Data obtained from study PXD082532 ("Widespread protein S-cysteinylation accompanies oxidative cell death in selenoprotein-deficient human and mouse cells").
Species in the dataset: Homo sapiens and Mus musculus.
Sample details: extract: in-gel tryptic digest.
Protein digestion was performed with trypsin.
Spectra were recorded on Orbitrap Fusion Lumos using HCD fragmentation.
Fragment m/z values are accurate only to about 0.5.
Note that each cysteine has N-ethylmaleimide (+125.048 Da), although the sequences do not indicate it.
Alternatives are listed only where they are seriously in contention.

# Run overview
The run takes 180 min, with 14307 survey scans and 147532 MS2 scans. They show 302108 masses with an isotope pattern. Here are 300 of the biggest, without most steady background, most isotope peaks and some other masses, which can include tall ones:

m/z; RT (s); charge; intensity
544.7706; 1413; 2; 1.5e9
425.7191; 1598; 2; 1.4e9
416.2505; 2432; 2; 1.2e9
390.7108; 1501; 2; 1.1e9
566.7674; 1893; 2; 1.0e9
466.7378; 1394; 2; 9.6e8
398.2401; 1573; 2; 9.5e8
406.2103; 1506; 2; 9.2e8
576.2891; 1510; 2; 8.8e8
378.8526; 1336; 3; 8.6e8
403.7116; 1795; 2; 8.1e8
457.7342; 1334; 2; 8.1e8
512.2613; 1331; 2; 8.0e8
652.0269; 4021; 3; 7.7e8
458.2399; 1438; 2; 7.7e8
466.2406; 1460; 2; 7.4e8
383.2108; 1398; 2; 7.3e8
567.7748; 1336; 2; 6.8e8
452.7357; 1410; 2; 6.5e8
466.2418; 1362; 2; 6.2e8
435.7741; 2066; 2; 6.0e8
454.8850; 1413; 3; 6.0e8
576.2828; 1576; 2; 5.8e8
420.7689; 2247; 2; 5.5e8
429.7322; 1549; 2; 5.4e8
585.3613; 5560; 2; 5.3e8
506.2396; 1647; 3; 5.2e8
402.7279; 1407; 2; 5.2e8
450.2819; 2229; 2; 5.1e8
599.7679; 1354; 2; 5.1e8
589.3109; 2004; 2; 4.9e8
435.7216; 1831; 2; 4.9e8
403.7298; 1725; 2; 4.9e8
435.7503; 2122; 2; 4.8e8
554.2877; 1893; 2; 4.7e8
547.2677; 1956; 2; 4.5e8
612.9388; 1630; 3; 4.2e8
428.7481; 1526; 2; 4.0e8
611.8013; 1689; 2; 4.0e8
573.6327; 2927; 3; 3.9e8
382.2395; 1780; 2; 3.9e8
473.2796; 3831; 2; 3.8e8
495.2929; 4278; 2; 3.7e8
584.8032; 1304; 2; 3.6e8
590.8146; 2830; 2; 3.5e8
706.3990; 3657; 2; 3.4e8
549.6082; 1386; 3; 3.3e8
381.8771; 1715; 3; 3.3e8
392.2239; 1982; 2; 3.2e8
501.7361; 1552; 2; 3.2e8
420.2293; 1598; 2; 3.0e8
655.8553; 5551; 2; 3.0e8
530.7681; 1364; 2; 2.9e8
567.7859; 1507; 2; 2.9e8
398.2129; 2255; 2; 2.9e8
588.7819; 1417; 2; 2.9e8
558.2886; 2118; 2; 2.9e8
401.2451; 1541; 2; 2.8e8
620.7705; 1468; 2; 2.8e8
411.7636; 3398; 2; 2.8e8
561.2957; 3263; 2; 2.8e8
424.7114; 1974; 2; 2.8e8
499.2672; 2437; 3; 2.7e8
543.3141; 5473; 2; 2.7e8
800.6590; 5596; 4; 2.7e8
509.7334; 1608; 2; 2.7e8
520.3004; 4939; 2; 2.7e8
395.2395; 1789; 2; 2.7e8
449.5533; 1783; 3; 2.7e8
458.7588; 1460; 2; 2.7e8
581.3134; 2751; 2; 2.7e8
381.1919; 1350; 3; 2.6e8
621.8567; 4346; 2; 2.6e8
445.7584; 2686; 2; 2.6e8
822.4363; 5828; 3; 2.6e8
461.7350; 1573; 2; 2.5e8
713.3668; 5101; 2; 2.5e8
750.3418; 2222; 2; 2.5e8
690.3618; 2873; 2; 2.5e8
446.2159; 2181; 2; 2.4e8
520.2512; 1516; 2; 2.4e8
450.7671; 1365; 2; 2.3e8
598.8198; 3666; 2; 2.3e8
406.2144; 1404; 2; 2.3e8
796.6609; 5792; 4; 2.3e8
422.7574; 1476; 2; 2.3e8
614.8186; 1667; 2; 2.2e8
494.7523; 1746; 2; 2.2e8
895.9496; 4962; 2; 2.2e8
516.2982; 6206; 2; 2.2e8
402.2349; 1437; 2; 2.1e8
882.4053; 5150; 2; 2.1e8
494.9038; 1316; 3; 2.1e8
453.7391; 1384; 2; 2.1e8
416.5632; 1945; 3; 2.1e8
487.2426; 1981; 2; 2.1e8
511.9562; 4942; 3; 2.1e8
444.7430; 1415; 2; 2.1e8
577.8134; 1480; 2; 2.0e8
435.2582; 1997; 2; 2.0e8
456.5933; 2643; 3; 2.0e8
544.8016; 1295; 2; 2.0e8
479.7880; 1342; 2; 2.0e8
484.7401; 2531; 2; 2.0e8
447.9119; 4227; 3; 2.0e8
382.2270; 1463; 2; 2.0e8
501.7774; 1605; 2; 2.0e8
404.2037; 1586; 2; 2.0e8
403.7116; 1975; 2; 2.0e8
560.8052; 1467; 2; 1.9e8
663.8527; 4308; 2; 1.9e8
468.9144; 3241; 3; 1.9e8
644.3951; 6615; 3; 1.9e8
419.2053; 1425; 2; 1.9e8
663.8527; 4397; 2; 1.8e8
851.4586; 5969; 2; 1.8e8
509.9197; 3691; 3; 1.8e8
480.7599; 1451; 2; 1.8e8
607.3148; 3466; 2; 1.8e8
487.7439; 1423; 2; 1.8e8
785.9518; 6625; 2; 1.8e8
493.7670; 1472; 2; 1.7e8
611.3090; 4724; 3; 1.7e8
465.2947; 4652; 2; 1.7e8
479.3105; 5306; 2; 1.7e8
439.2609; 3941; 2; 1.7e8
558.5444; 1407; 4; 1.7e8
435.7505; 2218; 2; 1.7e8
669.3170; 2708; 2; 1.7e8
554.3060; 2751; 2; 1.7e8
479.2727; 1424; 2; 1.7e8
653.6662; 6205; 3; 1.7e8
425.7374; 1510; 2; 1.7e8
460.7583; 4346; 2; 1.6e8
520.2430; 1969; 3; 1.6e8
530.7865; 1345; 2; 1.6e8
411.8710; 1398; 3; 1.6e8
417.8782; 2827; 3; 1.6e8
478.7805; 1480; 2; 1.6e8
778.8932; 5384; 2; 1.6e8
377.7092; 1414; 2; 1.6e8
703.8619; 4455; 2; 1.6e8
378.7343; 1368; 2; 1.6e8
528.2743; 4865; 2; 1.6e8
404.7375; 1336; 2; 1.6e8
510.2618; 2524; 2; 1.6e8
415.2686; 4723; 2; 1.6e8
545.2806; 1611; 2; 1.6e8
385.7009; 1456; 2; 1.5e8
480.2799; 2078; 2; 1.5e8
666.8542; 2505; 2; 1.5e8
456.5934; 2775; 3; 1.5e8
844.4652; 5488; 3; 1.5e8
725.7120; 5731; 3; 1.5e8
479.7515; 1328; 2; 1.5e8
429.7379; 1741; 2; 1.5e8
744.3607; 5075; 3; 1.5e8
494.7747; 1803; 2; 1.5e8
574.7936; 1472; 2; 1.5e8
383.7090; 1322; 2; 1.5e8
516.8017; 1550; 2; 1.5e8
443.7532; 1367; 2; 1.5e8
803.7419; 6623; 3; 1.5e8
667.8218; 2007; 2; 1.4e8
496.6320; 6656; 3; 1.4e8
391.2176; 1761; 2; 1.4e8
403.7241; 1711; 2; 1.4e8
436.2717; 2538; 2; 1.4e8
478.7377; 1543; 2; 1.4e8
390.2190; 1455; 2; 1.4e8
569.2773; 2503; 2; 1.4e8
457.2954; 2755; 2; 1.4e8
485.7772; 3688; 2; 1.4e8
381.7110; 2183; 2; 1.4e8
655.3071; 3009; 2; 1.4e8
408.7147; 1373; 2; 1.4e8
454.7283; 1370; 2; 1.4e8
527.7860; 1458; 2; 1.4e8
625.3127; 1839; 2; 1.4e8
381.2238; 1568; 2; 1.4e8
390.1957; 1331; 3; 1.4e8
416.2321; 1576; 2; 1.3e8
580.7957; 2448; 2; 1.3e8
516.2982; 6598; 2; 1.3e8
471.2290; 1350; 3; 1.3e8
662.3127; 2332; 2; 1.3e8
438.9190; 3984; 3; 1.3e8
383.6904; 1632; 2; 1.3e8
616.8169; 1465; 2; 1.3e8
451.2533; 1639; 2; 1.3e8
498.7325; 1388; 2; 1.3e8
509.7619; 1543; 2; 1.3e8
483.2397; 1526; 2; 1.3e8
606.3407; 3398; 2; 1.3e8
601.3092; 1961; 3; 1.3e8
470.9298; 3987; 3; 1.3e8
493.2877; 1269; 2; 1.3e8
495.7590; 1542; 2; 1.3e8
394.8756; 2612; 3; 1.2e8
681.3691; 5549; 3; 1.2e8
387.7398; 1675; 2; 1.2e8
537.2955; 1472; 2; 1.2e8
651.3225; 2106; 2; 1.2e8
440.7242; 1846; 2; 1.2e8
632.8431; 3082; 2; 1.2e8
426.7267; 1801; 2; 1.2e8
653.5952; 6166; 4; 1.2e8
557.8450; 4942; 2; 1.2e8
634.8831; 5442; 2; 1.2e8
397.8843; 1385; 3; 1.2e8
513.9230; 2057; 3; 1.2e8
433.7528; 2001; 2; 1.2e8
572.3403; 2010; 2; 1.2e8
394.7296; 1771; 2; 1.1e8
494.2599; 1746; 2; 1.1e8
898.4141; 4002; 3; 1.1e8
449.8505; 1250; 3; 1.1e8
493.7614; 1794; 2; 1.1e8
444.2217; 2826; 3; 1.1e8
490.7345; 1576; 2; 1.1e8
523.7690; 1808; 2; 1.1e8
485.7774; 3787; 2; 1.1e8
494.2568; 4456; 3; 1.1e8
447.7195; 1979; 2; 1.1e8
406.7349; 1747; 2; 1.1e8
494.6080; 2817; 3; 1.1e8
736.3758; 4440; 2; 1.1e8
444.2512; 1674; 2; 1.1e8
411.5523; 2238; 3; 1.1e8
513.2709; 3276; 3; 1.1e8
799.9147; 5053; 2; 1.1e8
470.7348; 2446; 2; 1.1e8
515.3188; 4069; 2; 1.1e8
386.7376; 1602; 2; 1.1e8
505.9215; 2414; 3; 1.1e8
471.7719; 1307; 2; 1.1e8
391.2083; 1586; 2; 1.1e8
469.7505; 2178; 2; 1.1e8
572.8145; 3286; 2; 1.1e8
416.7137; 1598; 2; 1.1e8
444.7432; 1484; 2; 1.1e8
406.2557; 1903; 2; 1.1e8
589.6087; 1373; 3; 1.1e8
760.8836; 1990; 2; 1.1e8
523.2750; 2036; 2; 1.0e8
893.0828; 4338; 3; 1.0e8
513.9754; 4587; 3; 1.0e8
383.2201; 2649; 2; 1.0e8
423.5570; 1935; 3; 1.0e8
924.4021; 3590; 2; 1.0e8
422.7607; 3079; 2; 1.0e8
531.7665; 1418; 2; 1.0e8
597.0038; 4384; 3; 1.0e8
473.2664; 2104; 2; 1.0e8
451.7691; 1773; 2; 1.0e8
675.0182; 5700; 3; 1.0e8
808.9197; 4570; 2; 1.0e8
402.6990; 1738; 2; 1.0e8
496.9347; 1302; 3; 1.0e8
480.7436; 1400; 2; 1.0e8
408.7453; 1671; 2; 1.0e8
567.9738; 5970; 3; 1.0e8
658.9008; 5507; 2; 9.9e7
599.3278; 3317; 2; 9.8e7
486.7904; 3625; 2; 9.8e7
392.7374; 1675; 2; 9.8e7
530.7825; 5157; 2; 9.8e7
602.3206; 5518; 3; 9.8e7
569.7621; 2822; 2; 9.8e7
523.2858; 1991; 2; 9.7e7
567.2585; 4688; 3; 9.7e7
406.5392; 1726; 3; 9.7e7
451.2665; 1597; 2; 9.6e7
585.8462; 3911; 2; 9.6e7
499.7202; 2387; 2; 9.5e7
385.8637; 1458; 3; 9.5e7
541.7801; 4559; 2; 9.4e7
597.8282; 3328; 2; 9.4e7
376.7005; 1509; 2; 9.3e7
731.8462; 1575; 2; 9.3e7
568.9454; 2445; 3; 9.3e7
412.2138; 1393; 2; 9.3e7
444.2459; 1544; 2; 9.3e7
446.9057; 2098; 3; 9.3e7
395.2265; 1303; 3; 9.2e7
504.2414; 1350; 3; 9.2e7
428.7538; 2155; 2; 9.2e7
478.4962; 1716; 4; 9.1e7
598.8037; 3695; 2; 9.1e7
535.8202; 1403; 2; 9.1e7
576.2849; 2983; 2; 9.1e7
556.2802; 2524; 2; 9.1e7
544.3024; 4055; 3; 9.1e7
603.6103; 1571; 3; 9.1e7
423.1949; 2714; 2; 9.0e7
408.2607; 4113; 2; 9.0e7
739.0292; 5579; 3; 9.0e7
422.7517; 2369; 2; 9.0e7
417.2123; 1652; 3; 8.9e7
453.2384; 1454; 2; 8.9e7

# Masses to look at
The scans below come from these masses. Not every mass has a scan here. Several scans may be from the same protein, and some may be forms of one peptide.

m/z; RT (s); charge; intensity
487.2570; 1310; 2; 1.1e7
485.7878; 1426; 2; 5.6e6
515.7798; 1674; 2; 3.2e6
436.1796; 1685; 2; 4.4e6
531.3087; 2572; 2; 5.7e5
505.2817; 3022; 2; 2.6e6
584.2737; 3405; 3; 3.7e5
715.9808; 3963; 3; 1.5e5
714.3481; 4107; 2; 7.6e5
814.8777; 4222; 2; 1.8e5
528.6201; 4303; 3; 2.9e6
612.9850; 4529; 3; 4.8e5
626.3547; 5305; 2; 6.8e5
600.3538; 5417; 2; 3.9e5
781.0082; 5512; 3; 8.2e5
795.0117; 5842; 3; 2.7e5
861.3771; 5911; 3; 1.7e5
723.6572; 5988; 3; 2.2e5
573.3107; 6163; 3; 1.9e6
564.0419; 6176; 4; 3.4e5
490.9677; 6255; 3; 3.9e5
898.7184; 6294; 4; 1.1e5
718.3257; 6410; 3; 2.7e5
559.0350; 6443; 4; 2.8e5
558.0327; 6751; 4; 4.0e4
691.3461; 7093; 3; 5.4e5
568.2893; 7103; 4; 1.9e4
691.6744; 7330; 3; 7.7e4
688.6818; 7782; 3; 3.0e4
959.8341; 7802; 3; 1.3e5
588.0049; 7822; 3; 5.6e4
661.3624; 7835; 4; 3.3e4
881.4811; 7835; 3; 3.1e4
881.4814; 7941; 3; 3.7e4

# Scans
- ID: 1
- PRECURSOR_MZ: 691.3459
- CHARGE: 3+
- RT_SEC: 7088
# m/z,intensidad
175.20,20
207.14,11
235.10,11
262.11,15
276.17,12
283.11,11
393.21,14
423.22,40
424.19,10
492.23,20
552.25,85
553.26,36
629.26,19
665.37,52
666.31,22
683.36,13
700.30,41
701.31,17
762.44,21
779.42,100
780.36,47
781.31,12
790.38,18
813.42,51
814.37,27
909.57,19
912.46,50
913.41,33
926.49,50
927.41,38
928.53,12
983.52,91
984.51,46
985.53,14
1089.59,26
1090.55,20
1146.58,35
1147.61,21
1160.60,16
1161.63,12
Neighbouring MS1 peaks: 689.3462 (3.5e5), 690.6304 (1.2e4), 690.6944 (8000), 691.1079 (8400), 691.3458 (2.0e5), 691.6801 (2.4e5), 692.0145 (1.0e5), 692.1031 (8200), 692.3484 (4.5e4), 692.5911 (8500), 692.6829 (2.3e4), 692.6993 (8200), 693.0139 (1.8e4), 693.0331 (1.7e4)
Top hit: NDYVHALVAYFNIEFTR, 99%
From: Protein arginine N-methyltransferase 1 (PRMT1, Q99873, Homo sapiens)
Peak identities:
- 175.20: y1
- 276.17: y2
- 393.21: b3
- 423.22: y3
- 424.19: y3 13C
- 492.23: b4
- 552.25: y4
- 553.26: y4 13C
- 629.26: b5
- 665.37: y5
- 666.31: y5 13C
- 683.36: b6-NH3
- 700.30: b6
- 701.31: b6 13C
- 762.44: y6-NH3
- 779.42: y6
- 780.36: y6 13C
- 813.42: b7
- 814.37: b7 13C
- 912.46: b8
- 913.41: b8 13C
- 926.49: y7
- 927.41: y7 13C
- 983.52: b9
- 984.51: b9 13C
- 1089.59: y8
- 1090.55: y8 13C
- 1146.58: b10
- 1147.61: b10 13C
- 1160.60: y9
- 1161.63: y9 13C

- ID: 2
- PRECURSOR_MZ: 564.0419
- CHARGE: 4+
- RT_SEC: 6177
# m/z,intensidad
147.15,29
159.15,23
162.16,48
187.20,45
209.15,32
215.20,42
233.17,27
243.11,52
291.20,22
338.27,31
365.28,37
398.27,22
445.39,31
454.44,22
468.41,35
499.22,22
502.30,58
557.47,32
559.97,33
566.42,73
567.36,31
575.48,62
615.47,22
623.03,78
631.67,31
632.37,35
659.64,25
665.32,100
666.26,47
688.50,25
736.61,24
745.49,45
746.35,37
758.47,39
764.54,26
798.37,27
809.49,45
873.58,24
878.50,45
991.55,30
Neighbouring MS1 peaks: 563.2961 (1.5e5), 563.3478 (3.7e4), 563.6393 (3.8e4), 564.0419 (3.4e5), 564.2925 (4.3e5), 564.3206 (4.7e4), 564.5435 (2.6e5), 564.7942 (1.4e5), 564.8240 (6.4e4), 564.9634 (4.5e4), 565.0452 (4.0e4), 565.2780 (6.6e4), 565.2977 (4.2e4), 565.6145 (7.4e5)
Top hit: (+42.01)-FAHIDGDHLTLLNVYHAFK, 55%
From: ATP-dependent RNA helicase DHX15 (DHX15, O43143, Homo sapiens), if the peptide is right
Peak identities:
- 147.15: y1
- 162.16: a1
- 233.17: a2
- 365.28: y3
- 398.27: b3
- 468.41: b8^2+
- 502.30: y4
- 559.97: p-H2O^4+
- 575.48: b10^2+
- 631.67: b11^2+
- 665.32: y5
- 666.26: y5 13C
- 688.50: b12^2+
- 736.61: b13-H2O^2+
- 745.49: b13^2+
- 764.54: y6
- 798.37: b7
- 878.50: y7
- 991.55: y8

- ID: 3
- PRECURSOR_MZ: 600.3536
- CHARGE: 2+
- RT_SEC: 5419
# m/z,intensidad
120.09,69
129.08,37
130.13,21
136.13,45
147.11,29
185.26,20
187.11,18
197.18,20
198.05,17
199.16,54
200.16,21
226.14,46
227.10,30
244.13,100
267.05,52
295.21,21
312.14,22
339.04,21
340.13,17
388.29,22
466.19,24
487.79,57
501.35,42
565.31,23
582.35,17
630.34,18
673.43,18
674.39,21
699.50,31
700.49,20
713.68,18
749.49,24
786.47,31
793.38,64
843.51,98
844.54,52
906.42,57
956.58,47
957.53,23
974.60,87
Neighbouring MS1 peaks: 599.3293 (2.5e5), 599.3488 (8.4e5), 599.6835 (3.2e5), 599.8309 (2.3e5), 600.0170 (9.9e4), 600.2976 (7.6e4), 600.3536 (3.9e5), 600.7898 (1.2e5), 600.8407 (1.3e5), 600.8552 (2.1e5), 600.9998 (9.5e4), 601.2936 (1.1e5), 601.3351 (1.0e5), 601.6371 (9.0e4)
Top hit: (+42.01)-SNLGSVVLQLK, 45%
From: ATP-dependent RNA helicase DHX15 (DHX15, O43143, Homo sapiens), if the peptide is right
Peak identities:
- 129.08: y1-H2O
- 147.11: y1
- 226.14: b2-H2O
- 244.13: b2
- 339.04: b3-H2O
- 388.29: y3
- 501.35: y4
- 582.35: b6-H2O
- 699.50: y6
- 786.47: y7
- 843.51: y8
- 844.54: y8 13C
- 956.58: y9
- 957.53: y9 13C

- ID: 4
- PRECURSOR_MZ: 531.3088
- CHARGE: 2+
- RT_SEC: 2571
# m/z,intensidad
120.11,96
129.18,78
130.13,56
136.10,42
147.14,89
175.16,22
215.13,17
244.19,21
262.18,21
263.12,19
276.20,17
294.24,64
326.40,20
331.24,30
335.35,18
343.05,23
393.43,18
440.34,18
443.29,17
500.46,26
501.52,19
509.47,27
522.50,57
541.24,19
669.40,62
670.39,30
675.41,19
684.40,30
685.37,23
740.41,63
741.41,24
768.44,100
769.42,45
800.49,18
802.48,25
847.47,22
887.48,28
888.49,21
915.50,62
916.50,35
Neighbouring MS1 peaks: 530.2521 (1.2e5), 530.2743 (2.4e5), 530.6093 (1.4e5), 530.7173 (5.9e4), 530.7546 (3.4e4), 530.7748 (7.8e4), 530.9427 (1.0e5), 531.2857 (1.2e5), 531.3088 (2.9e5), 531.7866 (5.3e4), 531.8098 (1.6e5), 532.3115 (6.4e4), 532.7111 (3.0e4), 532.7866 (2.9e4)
Top hit: (+42.01)-RLQTQVFK, 45%
From: Small ribosomal subunit protein uS4 (RPS9, P46781, Homo sapiens), if the peptide is right
Peak identities:
- 120.11: F immonium
- 129.18: y1-H2O
- 147.14: y1
- 276.20: y2-H2O
- 294.24: y2
- 335.35: b5^2+
- 393.43: y3
- 440.34: b3
- 522.50: p-H2O^2+
- 541.24: b4
- 669.40: b5
- 670.39: b5 13C
- 768.44: b6
- 769.42: b6 13C
- 915.50: b7
- 916.50: b7 13C

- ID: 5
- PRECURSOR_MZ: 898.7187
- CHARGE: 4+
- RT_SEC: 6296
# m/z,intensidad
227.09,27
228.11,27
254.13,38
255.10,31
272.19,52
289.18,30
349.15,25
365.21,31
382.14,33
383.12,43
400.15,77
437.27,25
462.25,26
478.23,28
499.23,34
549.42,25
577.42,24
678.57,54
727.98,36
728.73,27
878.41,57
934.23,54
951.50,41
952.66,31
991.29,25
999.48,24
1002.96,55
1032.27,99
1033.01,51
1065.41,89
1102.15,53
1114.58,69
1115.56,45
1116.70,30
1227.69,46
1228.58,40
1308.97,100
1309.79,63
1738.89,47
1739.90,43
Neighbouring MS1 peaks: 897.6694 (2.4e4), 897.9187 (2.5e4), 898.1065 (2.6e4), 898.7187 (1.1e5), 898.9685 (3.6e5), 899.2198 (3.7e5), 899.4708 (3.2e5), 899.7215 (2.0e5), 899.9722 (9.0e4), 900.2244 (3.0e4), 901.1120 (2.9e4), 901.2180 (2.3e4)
Top hit: unidentified

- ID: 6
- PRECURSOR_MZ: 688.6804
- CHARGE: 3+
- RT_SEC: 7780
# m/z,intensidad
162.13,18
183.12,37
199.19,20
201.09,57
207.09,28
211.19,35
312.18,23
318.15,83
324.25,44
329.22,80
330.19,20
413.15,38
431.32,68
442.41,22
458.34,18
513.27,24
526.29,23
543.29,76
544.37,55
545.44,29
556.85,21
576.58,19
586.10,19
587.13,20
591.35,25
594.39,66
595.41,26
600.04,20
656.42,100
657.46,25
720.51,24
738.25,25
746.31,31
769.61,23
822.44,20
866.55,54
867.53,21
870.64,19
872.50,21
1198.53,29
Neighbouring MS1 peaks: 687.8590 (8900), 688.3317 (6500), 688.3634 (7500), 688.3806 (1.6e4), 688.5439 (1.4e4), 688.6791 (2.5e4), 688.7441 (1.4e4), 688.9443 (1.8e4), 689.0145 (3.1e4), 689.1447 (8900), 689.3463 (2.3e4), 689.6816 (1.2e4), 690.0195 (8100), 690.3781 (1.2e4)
Top hit: (+42.01)-FQIYFDNCPLLTIPGR, 85%
From: ATP-dependent RNA helicase DHX15 (DHX15, O43143, Homo sapiens)
Peak identities:
- 162.13: a1
- 312.18: y3-NH3
- 318.15: b2
- 329.22: y3
- 413.15: b3-H2O
- 431.32: b3
- 442.41: y4
- 526.29: y5-NH3
- 543.29: y5
- 594.39: b4
- 595.41: b4 13C
- 600.04: b8^2+
- 656.42: y6
- 657.46: y6 13C
- 769.61: y7
- 866.55: y8
- 867.53: y8 13C
- 1198.53: b8

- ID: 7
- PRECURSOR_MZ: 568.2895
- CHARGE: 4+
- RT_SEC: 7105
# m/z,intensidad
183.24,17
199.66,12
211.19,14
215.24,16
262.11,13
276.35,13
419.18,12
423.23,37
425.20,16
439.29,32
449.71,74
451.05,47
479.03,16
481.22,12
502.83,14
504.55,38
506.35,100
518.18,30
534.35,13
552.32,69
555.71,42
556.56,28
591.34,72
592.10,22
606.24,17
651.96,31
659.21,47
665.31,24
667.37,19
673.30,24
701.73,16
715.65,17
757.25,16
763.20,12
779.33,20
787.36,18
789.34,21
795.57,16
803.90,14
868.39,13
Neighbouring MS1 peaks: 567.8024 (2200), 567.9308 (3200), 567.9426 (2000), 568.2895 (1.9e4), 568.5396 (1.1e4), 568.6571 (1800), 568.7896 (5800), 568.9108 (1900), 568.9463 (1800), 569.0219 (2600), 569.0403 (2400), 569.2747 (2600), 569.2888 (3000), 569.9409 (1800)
Top hit: not identified

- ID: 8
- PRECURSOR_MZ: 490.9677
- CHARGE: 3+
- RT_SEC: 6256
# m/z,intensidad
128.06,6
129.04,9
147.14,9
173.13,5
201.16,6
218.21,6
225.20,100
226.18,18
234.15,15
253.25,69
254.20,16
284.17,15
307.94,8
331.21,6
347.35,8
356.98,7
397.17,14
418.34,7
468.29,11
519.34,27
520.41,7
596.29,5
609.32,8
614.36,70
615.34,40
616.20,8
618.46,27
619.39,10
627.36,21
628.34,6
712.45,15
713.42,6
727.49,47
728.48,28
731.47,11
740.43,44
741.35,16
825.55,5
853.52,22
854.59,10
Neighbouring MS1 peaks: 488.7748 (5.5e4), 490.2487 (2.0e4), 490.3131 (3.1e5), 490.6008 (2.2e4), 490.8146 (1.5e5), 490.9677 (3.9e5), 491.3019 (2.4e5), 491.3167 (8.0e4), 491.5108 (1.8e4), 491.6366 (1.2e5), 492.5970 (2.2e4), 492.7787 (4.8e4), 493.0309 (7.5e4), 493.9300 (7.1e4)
Top hit: (+42.01)-IRVESLLVTAISK, 35%
From: ATP-dependent RNA helicase DHX15 (DHX15, O43143, Homo sapiens), if the peptide is right
Peak identities:
- 128.06: a1
- 129.04: y1-H2O
- 147.14: y1
- 234.15: y2
- 284.17: a2
- 347.35: y3
- 468.29: b8-NH3^2+ or b8-H2O^2+
- 519.34: y5
- 520.41: y5 13C
- 609.32: b5-H2O
- 618.46: y6
- 627.36: b5
- 628.34: b5 13C
- 731.47: y7
- 740.43: b6
- 741.35: b6 13C
- 853.52: b7
- 854.59: b7 13C

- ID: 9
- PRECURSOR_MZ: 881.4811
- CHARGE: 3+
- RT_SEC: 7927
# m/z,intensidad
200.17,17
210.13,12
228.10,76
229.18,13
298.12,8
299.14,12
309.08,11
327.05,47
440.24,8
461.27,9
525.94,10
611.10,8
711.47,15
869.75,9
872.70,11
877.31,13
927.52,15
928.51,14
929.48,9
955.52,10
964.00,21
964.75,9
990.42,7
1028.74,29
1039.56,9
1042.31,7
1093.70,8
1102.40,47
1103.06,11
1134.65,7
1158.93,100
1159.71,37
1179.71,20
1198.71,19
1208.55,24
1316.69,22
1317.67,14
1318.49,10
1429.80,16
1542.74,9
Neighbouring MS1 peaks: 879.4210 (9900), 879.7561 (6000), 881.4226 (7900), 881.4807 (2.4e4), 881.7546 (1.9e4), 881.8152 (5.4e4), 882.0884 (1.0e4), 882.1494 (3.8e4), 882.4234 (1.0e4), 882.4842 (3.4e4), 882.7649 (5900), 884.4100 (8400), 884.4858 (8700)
Top hit: (+42.01)-NAVLFEAISLIIHHDSEPNLLVR, 75%
From: AP-2 complex subunit alpha-2 (AP2A2, O94973, Homo sapiens), if the peptide is right
Peak identities:
- 200.17: a2
- 210.13: b2-H2O
- 228.10: b2
- 299.14: a3
- 309.08: b3-H2O
- 327.05: b3
- 440.24: b4
- 711.47: y6
- 927.52: y8
- 955.52: y17-NH3^2+ or y17-H2O^2+
- 964.00: y17^2+
- 1028.74: y18^2+
- 1102.40: y19^2+
- 1158.93: y20^2+
- 1179.71: y10
- 1208.55: y21^2+
- 1316.69: y11
- 1317.67: y11 13C
- 1429.80: y12
- 1542.74: y13

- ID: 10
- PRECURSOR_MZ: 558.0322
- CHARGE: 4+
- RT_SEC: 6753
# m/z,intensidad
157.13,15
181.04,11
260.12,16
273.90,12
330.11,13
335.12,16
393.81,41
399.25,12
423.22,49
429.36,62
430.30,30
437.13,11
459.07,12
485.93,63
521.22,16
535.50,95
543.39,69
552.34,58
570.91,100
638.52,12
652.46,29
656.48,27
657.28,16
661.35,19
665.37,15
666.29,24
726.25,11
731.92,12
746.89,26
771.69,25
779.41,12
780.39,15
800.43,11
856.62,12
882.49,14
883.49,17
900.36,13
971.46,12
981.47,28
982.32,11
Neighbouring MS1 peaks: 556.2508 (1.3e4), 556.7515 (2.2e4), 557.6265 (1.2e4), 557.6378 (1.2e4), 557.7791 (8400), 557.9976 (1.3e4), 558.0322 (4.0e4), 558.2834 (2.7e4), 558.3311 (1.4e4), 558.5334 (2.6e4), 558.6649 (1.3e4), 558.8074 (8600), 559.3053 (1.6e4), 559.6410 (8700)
Relative to scan 1, this peptide measures about 157.08 Da heavier. Shared peaks include that scan's y3, y4, y5 and y6.
Top hit: RN(+0.98)DYVHALVAYFNIEFTR, 90%
From: Protein arginine N-methyltransferase 1 (PRMT1, Q99873, Homo sapiens)
Peak identities:
- 157.13: y1-H2O
- 393.81: b6^2+
- 423.22: y3
- 429.36: b7^2+
- 485.93: b8^2+
- 535.50: b9^2+
- 552.34: y4
- 570.91: b10^2+
- 652.46: b11^2+
- 665.37: y5
- 726.25: b12^2+
- 779.41: y6

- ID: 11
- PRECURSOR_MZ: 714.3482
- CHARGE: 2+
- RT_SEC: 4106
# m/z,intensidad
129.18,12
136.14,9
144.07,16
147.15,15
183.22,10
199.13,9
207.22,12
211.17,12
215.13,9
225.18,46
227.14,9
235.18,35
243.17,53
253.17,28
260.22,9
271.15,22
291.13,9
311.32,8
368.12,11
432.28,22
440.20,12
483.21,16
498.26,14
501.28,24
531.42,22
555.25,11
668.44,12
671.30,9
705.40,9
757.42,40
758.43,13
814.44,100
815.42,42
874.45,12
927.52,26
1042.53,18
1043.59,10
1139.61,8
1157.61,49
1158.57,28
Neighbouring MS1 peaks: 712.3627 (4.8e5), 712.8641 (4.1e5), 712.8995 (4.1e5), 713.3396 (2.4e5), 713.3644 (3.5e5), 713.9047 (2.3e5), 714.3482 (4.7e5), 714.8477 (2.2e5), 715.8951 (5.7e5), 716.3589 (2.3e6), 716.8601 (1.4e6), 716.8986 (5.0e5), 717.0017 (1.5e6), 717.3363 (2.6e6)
Top hit: no reliable match

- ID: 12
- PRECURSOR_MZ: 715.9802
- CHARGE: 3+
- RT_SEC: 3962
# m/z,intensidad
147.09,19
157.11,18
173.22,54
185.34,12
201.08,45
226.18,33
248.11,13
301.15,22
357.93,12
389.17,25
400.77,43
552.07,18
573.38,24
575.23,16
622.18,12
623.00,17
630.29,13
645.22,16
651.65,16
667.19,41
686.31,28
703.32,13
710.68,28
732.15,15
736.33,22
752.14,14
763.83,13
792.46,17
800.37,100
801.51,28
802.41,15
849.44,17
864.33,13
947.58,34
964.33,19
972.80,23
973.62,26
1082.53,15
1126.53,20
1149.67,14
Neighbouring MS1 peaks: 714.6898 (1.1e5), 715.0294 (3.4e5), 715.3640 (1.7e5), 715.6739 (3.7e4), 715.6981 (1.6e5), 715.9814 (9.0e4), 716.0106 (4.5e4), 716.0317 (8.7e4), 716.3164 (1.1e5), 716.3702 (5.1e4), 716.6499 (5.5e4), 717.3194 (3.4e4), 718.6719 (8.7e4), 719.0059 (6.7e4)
Top hit: IAPQYYDM(+15.99)SNFPQCEAK, 99%
From: ATP-dependent RNA helicase DHX15 (DHX15, O43143, Homo sapiens)
Peak identities:
- 147.09: y1
- 157.11: a2
- 201.08: y2-NH3
- 400.77: y6^2+
- 573.38: b5
- 575.23: y4
- 686.31: y5-NH3
- 703.32: y5
- 736.33: b6
- 800.37: y6
- 801.51: y6 13C
- 947.58: y7

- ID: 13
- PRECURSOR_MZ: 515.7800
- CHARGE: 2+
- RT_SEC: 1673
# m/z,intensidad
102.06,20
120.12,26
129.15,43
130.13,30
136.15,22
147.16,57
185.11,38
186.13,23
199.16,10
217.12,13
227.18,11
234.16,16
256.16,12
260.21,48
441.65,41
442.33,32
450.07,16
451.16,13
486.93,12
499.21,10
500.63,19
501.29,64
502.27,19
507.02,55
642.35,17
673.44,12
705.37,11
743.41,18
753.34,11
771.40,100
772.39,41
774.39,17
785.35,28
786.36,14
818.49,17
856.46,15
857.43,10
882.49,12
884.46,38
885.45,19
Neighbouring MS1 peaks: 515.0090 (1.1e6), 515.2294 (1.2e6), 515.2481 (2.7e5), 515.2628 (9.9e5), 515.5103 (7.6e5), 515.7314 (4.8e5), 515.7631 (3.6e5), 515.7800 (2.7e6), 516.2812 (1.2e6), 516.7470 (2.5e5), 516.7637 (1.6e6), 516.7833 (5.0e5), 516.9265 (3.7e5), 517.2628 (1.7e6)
Top hit: (+42.01)-SRLDQELK, 40%
From: Small ribosomal subunit protein uS4 (RPS9, P46781, Homo sapiens), if the peptide is right
Peak identities:
- 102.06: a1
- 129.15: y1-H2O
- 147.16: y1
- 260.21: y2
- 507.02: p-H2O^2+
- 642.35: b5
- 743.41: a6
- 753.34: b6-H2O
- 771.40: b6
- 772.39: b6 13C
- 856.46: a7
- 884.46: b7
- 885.45: b7 13C

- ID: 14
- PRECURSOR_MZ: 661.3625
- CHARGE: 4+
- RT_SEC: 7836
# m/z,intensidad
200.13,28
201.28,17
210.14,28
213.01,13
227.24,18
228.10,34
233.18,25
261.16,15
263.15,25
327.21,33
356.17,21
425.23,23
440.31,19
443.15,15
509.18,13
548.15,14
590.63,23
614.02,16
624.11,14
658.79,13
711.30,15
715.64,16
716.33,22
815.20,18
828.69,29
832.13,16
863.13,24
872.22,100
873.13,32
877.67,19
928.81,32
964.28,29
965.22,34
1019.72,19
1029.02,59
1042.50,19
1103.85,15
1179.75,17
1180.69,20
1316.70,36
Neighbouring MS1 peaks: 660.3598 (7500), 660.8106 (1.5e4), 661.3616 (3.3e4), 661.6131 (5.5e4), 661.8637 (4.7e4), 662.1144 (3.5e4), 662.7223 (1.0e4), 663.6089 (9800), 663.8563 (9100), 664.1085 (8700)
Top hit: (+42.01)-NAVLFEAISLIIHHDSEPNLLVR, 85%
From: AP-2 complex subunit alpha-2 (AP2A2, O94973, Homo sapiens)
Peak identities:
- 200.13: a2
- 210.14: b2-H2O
- 228.10: b2
- 327.21: b3
- 356.17: y6^2+
- 440.31: b4
- 658.79: y11^2+
- 715.64: y12^2+
- 716.33: b6
- 828.69: y14^2+
- 863.13: y15-H2O^2+
- 872.22: y15^2+
- 928.81: y16^2+
- 964.28: y17^2+
- 1019.72: y18-H2O^2+
- 1029.02: y18^2+
- 1042.50: y9
- 1179.75: y10
- 1316.70: y11

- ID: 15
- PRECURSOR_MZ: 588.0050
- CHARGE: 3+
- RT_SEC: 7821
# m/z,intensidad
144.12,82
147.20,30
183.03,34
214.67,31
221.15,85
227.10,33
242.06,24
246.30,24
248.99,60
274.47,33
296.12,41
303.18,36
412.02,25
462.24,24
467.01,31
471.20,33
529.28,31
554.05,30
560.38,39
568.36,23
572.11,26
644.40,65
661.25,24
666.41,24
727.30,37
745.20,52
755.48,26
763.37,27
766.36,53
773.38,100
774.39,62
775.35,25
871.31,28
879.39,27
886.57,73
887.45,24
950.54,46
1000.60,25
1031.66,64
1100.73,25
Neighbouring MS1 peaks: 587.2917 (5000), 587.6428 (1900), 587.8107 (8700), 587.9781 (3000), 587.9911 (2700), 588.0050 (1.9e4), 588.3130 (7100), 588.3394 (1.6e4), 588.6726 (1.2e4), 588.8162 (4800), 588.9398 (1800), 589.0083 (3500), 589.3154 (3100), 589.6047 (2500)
Top hit: TFLQTATLIEDILGVK, 99%
From: Short transient receptor potential channel 4-associated protein (TRPC4AP, Q8TEL6, Homo sapiens)
Peak identities:
- 147.20: y1
- 221.15: a2
- 246.30: y2
- 248.99: b2
- 303.18: y3
- 462.24: a4
- 529.28: y5
- 644.40: y6
- 755.48: y7-H2O
- 763.37: b7
- 773.38: y7
- 774.39: y7 13C
- 886.57: y8
- 887.45: y8 13C
- 1100.73: y10

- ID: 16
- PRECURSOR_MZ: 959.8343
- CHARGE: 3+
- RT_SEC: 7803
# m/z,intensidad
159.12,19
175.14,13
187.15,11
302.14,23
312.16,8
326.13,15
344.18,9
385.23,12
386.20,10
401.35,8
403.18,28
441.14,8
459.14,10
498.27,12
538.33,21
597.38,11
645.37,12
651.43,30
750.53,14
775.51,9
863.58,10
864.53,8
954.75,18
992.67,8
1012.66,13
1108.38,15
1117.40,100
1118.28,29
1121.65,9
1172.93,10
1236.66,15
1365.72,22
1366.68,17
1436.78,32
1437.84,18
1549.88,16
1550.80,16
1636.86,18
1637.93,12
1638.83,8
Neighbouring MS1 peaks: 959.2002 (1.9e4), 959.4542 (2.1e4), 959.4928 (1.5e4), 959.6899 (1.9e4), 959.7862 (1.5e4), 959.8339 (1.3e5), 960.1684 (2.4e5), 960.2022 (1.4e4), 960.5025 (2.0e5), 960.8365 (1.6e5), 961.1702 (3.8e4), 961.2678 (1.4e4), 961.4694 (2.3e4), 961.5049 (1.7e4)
Top hit: WDTLEPLDTGLSLAEDEELVLHLLR, 99%
From: Probable ATP-dependent RNA helicase DDX10 (DDX10, Q13206, Homo sapiens)
Peak identities:
- 159.12: W immonium
- 175.14: y1
- 302.14: b2
- 326.13: y5^2+
- 385.23: b3-H2O
- 401.35: y3
- 403.18: b3
- 498.27: b4-H2O
- 538.33: y4
- 645.37: b5
- 651.43: y5
- 750.53: y6
- 775.51: y13^2+
- 863.58: y7
- 954.75: y17^2+
- 992.67: y8
- 1117.40: y20^2+
- 1121.65: y9
- 1236.66: y10
- 1365.72: y11
- 1366.68: y11 13C
- 1436.78: y12
- 1437.84: y12 13C
- 1549.88: y13
- 1550.80: y13 13C
- 1636.86: y14
- 1637.93: y14 13C

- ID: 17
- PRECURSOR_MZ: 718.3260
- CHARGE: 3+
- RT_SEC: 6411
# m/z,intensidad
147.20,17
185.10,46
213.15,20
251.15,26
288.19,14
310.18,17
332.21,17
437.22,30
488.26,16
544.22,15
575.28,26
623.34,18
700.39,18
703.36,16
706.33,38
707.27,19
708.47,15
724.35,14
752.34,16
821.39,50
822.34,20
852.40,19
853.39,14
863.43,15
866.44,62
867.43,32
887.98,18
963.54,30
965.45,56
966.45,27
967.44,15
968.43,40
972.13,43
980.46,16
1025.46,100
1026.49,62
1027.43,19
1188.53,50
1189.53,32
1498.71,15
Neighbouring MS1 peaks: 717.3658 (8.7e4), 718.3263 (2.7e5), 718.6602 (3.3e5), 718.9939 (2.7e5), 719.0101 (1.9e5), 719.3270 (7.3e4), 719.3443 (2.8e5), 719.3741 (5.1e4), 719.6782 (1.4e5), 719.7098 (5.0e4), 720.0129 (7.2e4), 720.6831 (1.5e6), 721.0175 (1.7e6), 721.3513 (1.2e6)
Top hit: IHWWENVYGFDMSCIK, 99%
From: Protein arginine N-methyltransferase 1 (PRMT1, Q99873, Homo sapiens)
Peak identities:
- 147.20: y1
- 251.15: b2
- 288.19: y4^2+
- 437.22: b3
- 488.26: y3
- 575.28: y4
- 623.34: b4
- 706.33: y5
- 707.27: y5 13C
- 724.35: b11^2+ or a5
- 752.34: b5
- 821.39: y6
- 822.34: y6 13C
- 866.44: b6
- 867.43: b6 13C
- 965.45: b7
- 966.45: b7 13C
- 968.43: y7
- 1025.46: y8
- 1026.49: y8 13C
- 1188.53: y9
- 1189.53: y9 13C

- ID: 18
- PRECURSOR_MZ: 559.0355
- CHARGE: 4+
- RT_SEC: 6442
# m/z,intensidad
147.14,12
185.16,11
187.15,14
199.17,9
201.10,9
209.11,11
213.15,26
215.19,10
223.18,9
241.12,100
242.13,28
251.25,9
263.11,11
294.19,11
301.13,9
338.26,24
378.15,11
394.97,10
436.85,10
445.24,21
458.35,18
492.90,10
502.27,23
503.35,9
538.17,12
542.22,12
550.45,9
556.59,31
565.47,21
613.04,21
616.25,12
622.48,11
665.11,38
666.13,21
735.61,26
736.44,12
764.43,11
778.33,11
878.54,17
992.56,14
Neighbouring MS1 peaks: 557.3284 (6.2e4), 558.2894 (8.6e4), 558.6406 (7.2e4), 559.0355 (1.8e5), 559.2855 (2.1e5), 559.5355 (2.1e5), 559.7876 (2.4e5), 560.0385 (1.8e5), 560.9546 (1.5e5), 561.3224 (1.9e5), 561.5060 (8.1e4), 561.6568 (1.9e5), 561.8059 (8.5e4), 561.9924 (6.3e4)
Top hit: not identified

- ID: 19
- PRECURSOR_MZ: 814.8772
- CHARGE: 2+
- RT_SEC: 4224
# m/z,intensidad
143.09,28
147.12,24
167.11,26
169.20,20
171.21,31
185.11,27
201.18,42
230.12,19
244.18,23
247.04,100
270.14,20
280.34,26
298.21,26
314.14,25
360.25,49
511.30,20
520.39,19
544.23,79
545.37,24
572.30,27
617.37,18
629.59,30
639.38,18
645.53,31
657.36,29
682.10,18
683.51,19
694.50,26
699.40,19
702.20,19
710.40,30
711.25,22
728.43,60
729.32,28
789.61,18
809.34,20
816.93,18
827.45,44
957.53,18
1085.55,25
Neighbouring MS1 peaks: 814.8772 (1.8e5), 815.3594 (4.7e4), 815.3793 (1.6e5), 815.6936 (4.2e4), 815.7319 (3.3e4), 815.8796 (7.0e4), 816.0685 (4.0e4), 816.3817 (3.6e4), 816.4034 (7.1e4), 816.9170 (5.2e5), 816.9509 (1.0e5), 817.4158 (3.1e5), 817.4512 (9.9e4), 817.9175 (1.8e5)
Top hit: AVTEGAQAVEEPSIC, 99%
From: NADH-ubiquinone oxidoreductase 75 kDa subunit, mitochondrial (NDUFS1, P28331, Homo sapiens)
Peak identities:
- 143.09: a2
- 171.21: b2
- 230.12: y1-NH3
- 244.18: a3
- 247.04: y1
- 360.25: y2
- 511.30: b6-H2O
- 544.23: y4
- 545.37: y4 13C
- 639.38: b7-H2O
- 657.36: b7
- 710.40: b8-H2O
- 728.43: b8
- 729.32: b8 13C
- 827.45: b9
- 1085.55: b11

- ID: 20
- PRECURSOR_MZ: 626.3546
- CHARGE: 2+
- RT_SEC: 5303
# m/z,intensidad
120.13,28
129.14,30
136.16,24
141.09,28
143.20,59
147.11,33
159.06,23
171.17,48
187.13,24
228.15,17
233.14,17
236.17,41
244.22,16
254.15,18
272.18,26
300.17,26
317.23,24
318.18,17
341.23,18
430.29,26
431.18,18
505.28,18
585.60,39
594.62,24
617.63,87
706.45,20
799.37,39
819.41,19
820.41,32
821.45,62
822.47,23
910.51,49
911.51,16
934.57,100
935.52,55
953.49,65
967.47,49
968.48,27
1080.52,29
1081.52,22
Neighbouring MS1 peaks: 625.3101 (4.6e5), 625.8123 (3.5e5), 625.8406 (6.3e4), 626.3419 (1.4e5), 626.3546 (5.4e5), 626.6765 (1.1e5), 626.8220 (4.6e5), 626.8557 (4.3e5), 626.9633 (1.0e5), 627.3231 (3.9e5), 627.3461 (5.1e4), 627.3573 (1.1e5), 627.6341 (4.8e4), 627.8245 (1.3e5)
Top hit: (+42.01)-M(+15.99)KLDYILGLK, 80%; or M(+15.99)K(+42.01)LDYILGLK, 10%
The peaks do not settle the modification site.
From: Small ribosomal subunit protein uS4 (RPS9, P46781, Homo sapiens)
Peak identities (first sequence):
- 129.14: y1-H2O
- 136.16: Y immonium
- 147.11: y1
- 272.18: y5^2+
- 300.17: b2-H2O or y3-NH3
- 317.23: y3
- 318.18: b2
- 430.29: y4
- 617.63: p-H2O^2+
- 706.45: y6
- 821.45: y7
- 934.57: y8

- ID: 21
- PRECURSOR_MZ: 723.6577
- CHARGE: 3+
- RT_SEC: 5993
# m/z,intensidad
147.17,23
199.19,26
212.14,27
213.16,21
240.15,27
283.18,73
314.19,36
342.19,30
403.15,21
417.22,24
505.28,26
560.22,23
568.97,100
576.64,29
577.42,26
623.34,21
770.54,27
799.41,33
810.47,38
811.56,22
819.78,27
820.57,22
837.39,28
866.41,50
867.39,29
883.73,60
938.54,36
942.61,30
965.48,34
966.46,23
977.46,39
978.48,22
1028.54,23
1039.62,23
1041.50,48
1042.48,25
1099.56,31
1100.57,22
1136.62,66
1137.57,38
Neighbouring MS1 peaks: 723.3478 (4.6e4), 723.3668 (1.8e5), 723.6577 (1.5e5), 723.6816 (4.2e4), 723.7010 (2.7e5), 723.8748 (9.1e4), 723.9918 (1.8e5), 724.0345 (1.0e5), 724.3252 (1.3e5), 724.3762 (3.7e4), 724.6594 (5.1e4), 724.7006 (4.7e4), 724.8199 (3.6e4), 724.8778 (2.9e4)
Against scan 17, this peptide measures about 16.00 Da heavier. The peaks in common include scan 17's b4, b6, b7 and y1. Moved by the same mass: that scan's y6 to 837.39, y8 to 1041.50.
Top hit: IHWWENVYGFDM(+15.99)SCIK, 90%
From: Protein arginine N-methyltransferase 1 (PRMT1, Q99873, Homo sapiens)
Peak identities:
- 147.17: y1
- 623.34: b4
- 837.39: y6
- 866.41: b6
- 867.39: b6 13C
- 965.48: b7
- 966.46: b7 13C
- 1028.54: y15^2+
- 1041.50: y8
- 1042.48: y8 13C

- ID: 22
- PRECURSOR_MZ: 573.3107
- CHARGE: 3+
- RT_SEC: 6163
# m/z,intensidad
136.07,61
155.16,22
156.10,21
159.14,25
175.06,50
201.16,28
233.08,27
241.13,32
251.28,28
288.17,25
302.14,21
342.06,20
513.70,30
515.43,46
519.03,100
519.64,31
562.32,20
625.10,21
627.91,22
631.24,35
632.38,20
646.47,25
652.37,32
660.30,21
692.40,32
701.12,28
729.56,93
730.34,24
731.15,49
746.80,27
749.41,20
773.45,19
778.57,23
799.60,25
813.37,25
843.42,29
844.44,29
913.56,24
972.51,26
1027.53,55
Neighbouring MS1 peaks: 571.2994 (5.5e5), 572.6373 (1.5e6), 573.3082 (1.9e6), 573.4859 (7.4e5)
Top hit: YPGFLLNNFHNLLR, 99%
From: Short transient receptor potential channel 4-associated protein (TRPC4AP, Q8TEL6, Homo sapiens)
Peak identities:
- 136.07: Y immonium
- 175.06: y1
- 201.16: y3^2+
- 233.08: a2 or b4^2+
- 288.17: y2
- 515.43: y4
- 519.03: y13^3+
- 652.37: y5
- 701.12: y11^2+
- 729.56: y12^2+
- 799.60: y6
- 913.56: y7
- 1027.53: y8

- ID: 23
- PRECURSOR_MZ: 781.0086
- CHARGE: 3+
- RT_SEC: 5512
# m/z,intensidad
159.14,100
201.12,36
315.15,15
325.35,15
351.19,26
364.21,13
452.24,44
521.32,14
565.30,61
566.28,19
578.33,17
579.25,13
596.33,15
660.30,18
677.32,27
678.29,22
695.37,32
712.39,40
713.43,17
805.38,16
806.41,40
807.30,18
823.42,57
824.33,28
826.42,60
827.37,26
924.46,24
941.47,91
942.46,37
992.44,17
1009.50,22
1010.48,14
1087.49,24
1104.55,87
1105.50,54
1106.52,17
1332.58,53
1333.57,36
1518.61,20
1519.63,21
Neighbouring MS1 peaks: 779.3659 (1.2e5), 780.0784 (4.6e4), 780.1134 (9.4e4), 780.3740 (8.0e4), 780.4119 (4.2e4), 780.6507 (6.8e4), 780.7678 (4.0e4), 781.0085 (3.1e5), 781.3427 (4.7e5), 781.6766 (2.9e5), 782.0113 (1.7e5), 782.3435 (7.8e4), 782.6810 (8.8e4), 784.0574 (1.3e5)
Top hit: QNHESVQWCYDNFINYR, 99%
From: ATP-dependent RNA helicase DHX15 (DHX15, O43143, Homo sapiens)
Peak identities:
- 159.14: W immonium
- 452.24: y3
- 565.30: y4
- 566.28: y4 13C
- 578.33: b5-H2O
- 596.33: b5
- 677.32: b6-H2O
- 695.37: b6
- 712.39: y5
- 713.43: y5 13C
- 805.38: b7-H2O
- 806.41: b12-H2O^2+ or b7-NH3
- 823.42: b7
- 824.33: b7 13C
- 826.42: y6
- 827.37: y6 13C
- 924.46: y7-NH3
- 941.47: y7
- 942.46: y7 13C
- 992.44: b8-NH3
- 1009.50: b8
- 1010.48: b8 13C
- 1087.49: y8-NH3
- 1104.55: y8
- 1105.50: y8 13C
- 1332.58: y9
- 1333.57: y9 13C
- 1518.61: y10
- 1519.63: y10 13C

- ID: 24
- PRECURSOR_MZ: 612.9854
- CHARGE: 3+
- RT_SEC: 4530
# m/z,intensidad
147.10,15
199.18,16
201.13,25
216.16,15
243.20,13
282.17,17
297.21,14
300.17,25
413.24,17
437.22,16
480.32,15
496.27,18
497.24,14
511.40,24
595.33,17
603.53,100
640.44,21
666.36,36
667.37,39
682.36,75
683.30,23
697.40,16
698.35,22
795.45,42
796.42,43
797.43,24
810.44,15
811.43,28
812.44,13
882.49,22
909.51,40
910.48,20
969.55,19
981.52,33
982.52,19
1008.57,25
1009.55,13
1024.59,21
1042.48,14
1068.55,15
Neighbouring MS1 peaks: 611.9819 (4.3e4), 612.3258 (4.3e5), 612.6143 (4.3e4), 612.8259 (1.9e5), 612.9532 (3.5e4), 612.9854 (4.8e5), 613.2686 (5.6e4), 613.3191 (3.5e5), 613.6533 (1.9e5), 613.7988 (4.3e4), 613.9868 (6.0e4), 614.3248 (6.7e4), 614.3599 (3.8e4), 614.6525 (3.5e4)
Top hit: KVIGIECSSISDYAVK, 99%
From: Protein arginine N-methyltransferase 1 (PRMT1, Q99873, Homo sapiens)
Peak identities:
- 147.10: y1
- 300.17: y3-NH3
- 480.32: y4
- 511.40: b5
- 595.33: y5
- 640.44: b6
- 682.36: y6
- 683.30: y6 13C
- 795.45: y7
- 796.42: b14^2+
- 882.49: y8
- 969.55: y9
- 1042.48: b9

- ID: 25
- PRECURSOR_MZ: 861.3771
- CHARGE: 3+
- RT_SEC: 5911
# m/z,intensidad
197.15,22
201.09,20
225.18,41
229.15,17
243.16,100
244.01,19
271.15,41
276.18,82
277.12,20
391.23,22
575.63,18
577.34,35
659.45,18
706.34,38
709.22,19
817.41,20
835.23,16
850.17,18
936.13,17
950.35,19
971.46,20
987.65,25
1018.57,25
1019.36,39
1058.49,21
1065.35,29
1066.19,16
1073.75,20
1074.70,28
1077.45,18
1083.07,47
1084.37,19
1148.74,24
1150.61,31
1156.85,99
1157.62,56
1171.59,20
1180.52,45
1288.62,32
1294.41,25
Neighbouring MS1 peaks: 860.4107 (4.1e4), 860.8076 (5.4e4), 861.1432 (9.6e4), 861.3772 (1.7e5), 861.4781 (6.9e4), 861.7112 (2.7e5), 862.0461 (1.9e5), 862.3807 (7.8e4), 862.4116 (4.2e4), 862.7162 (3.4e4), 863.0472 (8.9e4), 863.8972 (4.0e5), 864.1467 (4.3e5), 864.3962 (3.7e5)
Top hit: (+42.01)-EVFEFRPELVNDDDEEADDTR, 80%
From: Zinc finger CCCH domain-containing protein 15 (ZC3H15, Q8WU90, Homo sapiens), if the peptide is right
Peak identities:
- 243.16: a2
- 271.15: b2
- 276.18: y2
- 391.23: y3
- 577.34: y5
- 706.34: y6
- 835.23: y7
- 936.13: y16-H2O^2+
- 950.35: y8
- 1018.57: y17^2+
- 1058.49: b8-H2O
- 1065.35: y9
- 1066.19: y9 13C
- 1083.07: y18^2+
- 1156.85: y19^2+
- 1171.59: b9-H2O
- 1180.52: y10
- 1288.62: b10
- 1294.41: y11

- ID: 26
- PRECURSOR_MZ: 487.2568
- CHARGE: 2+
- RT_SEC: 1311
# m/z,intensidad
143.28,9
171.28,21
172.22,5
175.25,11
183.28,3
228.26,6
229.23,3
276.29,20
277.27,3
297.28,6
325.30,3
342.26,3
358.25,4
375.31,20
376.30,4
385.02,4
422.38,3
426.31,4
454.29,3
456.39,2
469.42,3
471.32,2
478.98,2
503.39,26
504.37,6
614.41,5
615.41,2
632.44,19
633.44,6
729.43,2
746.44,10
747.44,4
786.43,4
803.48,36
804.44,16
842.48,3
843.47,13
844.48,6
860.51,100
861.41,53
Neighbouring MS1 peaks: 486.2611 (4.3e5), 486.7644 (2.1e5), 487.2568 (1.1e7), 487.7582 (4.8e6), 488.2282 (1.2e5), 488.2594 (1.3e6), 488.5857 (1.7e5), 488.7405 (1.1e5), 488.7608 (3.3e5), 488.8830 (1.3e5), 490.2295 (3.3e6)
Top hit: (+42.01)-KGNEAVASR, 90%
From: Golgi membrane protein 1 (GOLM1, Q8NBJ4, Homo sapiens)
Peak identities:
- 143.28: a1
- 171.28: b1
- 175.25: y1
- 228.26: b2
- 325.30: b3-NH3
- 342.26: b3
- 454.29: b4-NH3
- 471.32: b4
- 503.39: y5
- 504.37: y5 13C
- 614.41: y6-H2O
- 632.44: y6
- 633.44: y6 13C
- 729.43: y7-NH3
- 746.44: y7
- 747.44: y7 13C
- 786.43: y8-NH3
- 803.48: y8
- 804.44: y8 13C

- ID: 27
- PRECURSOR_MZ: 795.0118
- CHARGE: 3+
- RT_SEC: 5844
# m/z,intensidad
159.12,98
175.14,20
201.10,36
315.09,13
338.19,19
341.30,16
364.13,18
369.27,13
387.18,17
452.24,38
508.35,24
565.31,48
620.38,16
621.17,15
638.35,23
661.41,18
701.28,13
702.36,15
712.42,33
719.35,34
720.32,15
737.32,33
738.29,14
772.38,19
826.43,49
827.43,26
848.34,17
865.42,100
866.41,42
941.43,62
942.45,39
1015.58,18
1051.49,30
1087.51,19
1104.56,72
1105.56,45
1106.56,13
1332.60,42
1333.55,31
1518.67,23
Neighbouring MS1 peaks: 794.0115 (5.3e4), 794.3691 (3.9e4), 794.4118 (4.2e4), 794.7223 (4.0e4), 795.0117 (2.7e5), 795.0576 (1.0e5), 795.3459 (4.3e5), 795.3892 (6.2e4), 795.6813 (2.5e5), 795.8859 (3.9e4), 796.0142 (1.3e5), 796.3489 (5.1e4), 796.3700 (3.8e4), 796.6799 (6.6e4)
Compared with scan 23, this peptide measures about 42.01 Da heavier. Shared peaks include that scan's y3, y4, y5, y6, y7, y8, y9 and y10. Shifted by that mass: scan 23's b5 to 638.35, b6 to 737.32, b7 to 865.42, b8 to 1051.49.
Top hit: (+42.01)-QNHESVQWCYDNFINYR, 60%
From: ATP-dependent RNA helicase DHX15 (DHX15, O43143, Homo sapiens), if the peptide is right
Peak identities:
- 159.12: W immonium
- 175.14: y1
- 338.19: y2
- 369.27: b6^2+
- 452.24: y3
- 565.31: y4
- 638.35: b5
- 712.42: y5
- 719.35: b6-H2O
- 737.32: b6
- 738.29: b6 13C
- 826.43: y6
- 827.43: y6 13C
- 848.34: b7-NH3
- 865.42: b7
- 866.41: b7 13C
- 941.43: y7
- 942.45: y7 13C
- 1051.49: b8
- 1087.51: y8-NH3
- 1104.56: y8
- 1105.56: y8 13C
- 1332.60: y9
- 1333.55: y9 13C
- 1518.67: y10

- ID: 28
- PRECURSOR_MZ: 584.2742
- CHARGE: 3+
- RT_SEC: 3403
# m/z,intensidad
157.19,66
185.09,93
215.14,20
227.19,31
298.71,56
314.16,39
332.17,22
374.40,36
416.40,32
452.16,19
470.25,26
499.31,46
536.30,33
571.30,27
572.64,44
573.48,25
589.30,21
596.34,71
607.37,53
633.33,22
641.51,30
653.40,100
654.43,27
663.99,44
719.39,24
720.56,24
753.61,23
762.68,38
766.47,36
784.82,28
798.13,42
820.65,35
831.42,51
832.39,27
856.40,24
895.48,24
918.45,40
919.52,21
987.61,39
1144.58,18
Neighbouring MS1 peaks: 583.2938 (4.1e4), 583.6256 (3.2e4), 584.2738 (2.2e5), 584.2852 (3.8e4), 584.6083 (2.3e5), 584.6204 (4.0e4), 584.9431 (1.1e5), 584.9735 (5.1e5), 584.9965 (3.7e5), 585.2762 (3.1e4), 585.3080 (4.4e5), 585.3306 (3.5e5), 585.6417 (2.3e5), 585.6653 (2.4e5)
Top hit: (+26.02)-TGFSTSPESPYTHWK, 80%
From: Protein arginine N-methyltransferase 1 (PRMT1, Q99873, Homo sapiens), if the peptide is right
Peak identities:
- 157.19: a2
- 185.09: b2
- 314.16: b3-H2O
- 332.17: b3
- 416.40: y6^2+
- 470.25: y3
- 571.30: y4
- 572.64: y9^2+
- 589.30: b6-H2O
- 607.37: b6
- 641.51: b12^2+
- 831.42: y6
- 832.39: y6 13C
- 918.45: y7
- 919.52: y7 13C
- 1144.58: y9

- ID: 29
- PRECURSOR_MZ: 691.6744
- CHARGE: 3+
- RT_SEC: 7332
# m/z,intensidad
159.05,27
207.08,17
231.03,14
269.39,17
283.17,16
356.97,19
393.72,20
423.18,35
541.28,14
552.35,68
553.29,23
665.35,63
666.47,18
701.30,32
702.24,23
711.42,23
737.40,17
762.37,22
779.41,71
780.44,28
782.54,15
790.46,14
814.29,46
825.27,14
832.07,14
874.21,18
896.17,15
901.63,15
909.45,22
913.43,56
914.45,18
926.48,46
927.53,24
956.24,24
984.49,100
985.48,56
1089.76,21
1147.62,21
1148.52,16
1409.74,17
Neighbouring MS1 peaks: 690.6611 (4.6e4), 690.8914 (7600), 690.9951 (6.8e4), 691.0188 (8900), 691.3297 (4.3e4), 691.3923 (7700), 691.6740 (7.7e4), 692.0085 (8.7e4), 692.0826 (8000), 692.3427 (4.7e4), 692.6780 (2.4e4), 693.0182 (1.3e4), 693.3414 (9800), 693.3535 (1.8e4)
Relative to scan 1, the neutral mass is about 0.99 Da heavier. Recurring here: scan 1's y3, y4, y5, y6 and y7.
Top hit: N(+0.98)DYVHALVAYFNIEFTR, 95%
From: Protein arginine N-methyltransferase 1 (PRMT1, Q99873, Homo sapiens)
Peak identities:
- 231.03: b2
- 423.18: y3
- 552.35: y4
- 553.29: y4 13C
- 665.35: y5
- 666.47: y5 13C
- 701.30: b6
- 762.37: y6-NH3
- 779.41: y6
- 780.44: y6 13C
- 814.29: b7
- 909.45: y7-NH3
- 913.43: b8
- 914.45: b8 13C
- 926.48: y7
- 927.53: y7 13C
- 984.49: b9
- 985.48: b9 13C
- 1147.62: b10
- 1148.52: b10 13C

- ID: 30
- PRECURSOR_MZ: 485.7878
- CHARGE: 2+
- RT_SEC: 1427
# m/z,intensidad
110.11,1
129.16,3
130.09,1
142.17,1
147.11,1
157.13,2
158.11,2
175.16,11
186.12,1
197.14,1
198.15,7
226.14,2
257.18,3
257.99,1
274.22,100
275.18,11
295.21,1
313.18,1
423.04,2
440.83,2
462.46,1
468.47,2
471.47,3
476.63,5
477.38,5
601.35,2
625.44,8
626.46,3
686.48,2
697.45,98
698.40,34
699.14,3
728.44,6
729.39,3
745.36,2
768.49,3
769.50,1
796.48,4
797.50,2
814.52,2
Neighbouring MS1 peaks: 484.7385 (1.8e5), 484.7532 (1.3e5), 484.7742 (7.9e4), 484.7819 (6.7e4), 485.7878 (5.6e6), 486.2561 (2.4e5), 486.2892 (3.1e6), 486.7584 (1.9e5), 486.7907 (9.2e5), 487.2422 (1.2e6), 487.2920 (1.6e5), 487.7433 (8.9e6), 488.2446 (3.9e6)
Top hit: QPTKELVR, 80%
From: Probable ATP-dependent RNA helicase DDX10 (DDX10, Q13206, Homo sapiens), if the peptide is right
Peak identities:
- 158.11: y1-NH3
- 175.16: y1
- 198.15: a2
- 226.14: b2
- 257.18: y2-NH3
- 274.22: y2
- 697.45: b6
- 698.40: b6 13C
- 728.44: y6-NH3
- 729.39: y6-NH3 13C
- 768.49: a7
- 796.48: b7
- 797.50: b7 13C

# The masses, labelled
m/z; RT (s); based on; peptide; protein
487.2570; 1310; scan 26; (+42.01)-KGNEAVASR; GOLM1
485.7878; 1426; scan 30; QPTKELVR (uncertain); DDX10, if the peptide is right
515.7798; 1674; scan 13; (+42.01)-SRLDQELK (only a guess); RPS9, if the peptide is right
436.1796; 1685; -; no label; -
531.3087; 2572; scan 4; (+42.01)-RLQTQVFK (only a guess); RPS9, if the peptide is right
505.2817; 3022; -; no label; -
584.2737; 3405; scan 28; (+26.02)-TGFSTSPESPYTHWK (uncertain); PRMT1, if the peptide is right
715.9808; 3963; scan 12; IAPQYYDM(+15.99)SNFPQCEAK; DHX15
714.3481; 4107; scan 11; no label; -
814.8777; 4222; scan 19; AVTEGAQAVEEPSIC; NDUFS1
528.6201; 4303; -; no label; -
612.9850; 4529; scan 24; KVIGIECSSISDYAVK; PRMT1
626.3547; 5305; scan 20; (+42.01)-M(+15.99)KLDYILGLK (site uncertain); RPS9
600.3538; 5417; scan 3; (+42.01)-SNLGSVVLQLK (only a guess); DHX15, if the peptide is right
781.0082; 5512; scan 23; QNHESVQWCYDNFINYR; DHX15
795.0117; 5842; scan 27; (+42.01)-QNHESVQWCYDNFINYR (uncertain); DHX15, if the peptide is right
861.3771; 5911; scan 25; (+42.01)-EVFEFRPELVNDDDEEADDTR (uncertain); ZC3H15, if the peptide is right
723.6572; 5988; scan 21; IHWWENVYGFDM(+15.99)SCIK; PRMT1
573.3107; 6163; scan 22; YPGFLLNNFHNLLR; TRPC4AP
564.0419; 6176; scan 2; (+42.01)-FAHIDGDHLTLLNVYHAFK (uncertain); DHX15, if the peptide is right
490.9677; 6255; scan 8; (+42.01)-IRVESLLVTAISK (only a guess); DHX15, if the peptide is right
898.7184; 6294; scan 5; no label; -
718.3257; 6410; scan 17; IHWWENVYGFDMSCIK; PRMT1
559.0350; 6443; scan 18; no label; -
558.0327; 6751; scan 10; RN(+0.98)DYVHALVAYFNIEFTR; PRMT1
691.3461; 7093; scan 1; NDYVHALVAYFNIEFTR; PRMT1
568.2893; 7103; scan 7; no label; -
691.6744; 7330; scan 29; N(+0.98)DYVHALVAYFNIEFTR; PRMT1
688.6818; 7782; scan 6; (+42.01)-FQIYFDNCPLLTIPGR; DHX15
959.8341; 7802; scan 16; WDTLEPLDTGLSLAEDEELVLHLLR; DDX10
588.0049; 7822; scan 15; TFLQTATLIEDILGVK; TRPC4AP
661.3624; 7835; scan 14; (+42.01)-NAVLFEAISLIIHHDSEPNLLVR; AP2A2
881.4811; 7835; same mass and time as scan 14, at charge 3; (+42.01)-NAVLFEAISLIIHHDSEPNLLVR; AP2A2
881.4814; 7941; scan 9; (+42.01)-NAVLFEAISLIIHHDSEPNLLVR (uncertain); AP2A2, if the peptide is right

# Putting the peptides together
- Scans 1, 10, 17, 21, 24 and 29: 4 peptides of Protein arginine N-methyltransferase 1 (PRMT1, Q99873, Homo sapiens). These scans cover residues 113-128, 213-228 and 277-294 of its 371 residues. Scan 28 may belong here too.
- Scans 6, 12 and 23: 3 peptides of ATP-dependent RNA helicase DHX15 (DHX15, O43143, Homo sapiens). These scans cover residues 300-315, 636-652 and 761-777 of its 795 residues. Scans 2, 3, 8 and 27 may belong here too.
- Scans 15 and 22: 2 peptides of Short transient receptor potential channel 4-associated protein (TRPC4AP, Q8TEL6, Homo sapiens). These scans cover residues 203-218 and 721-734 of its 797 residues.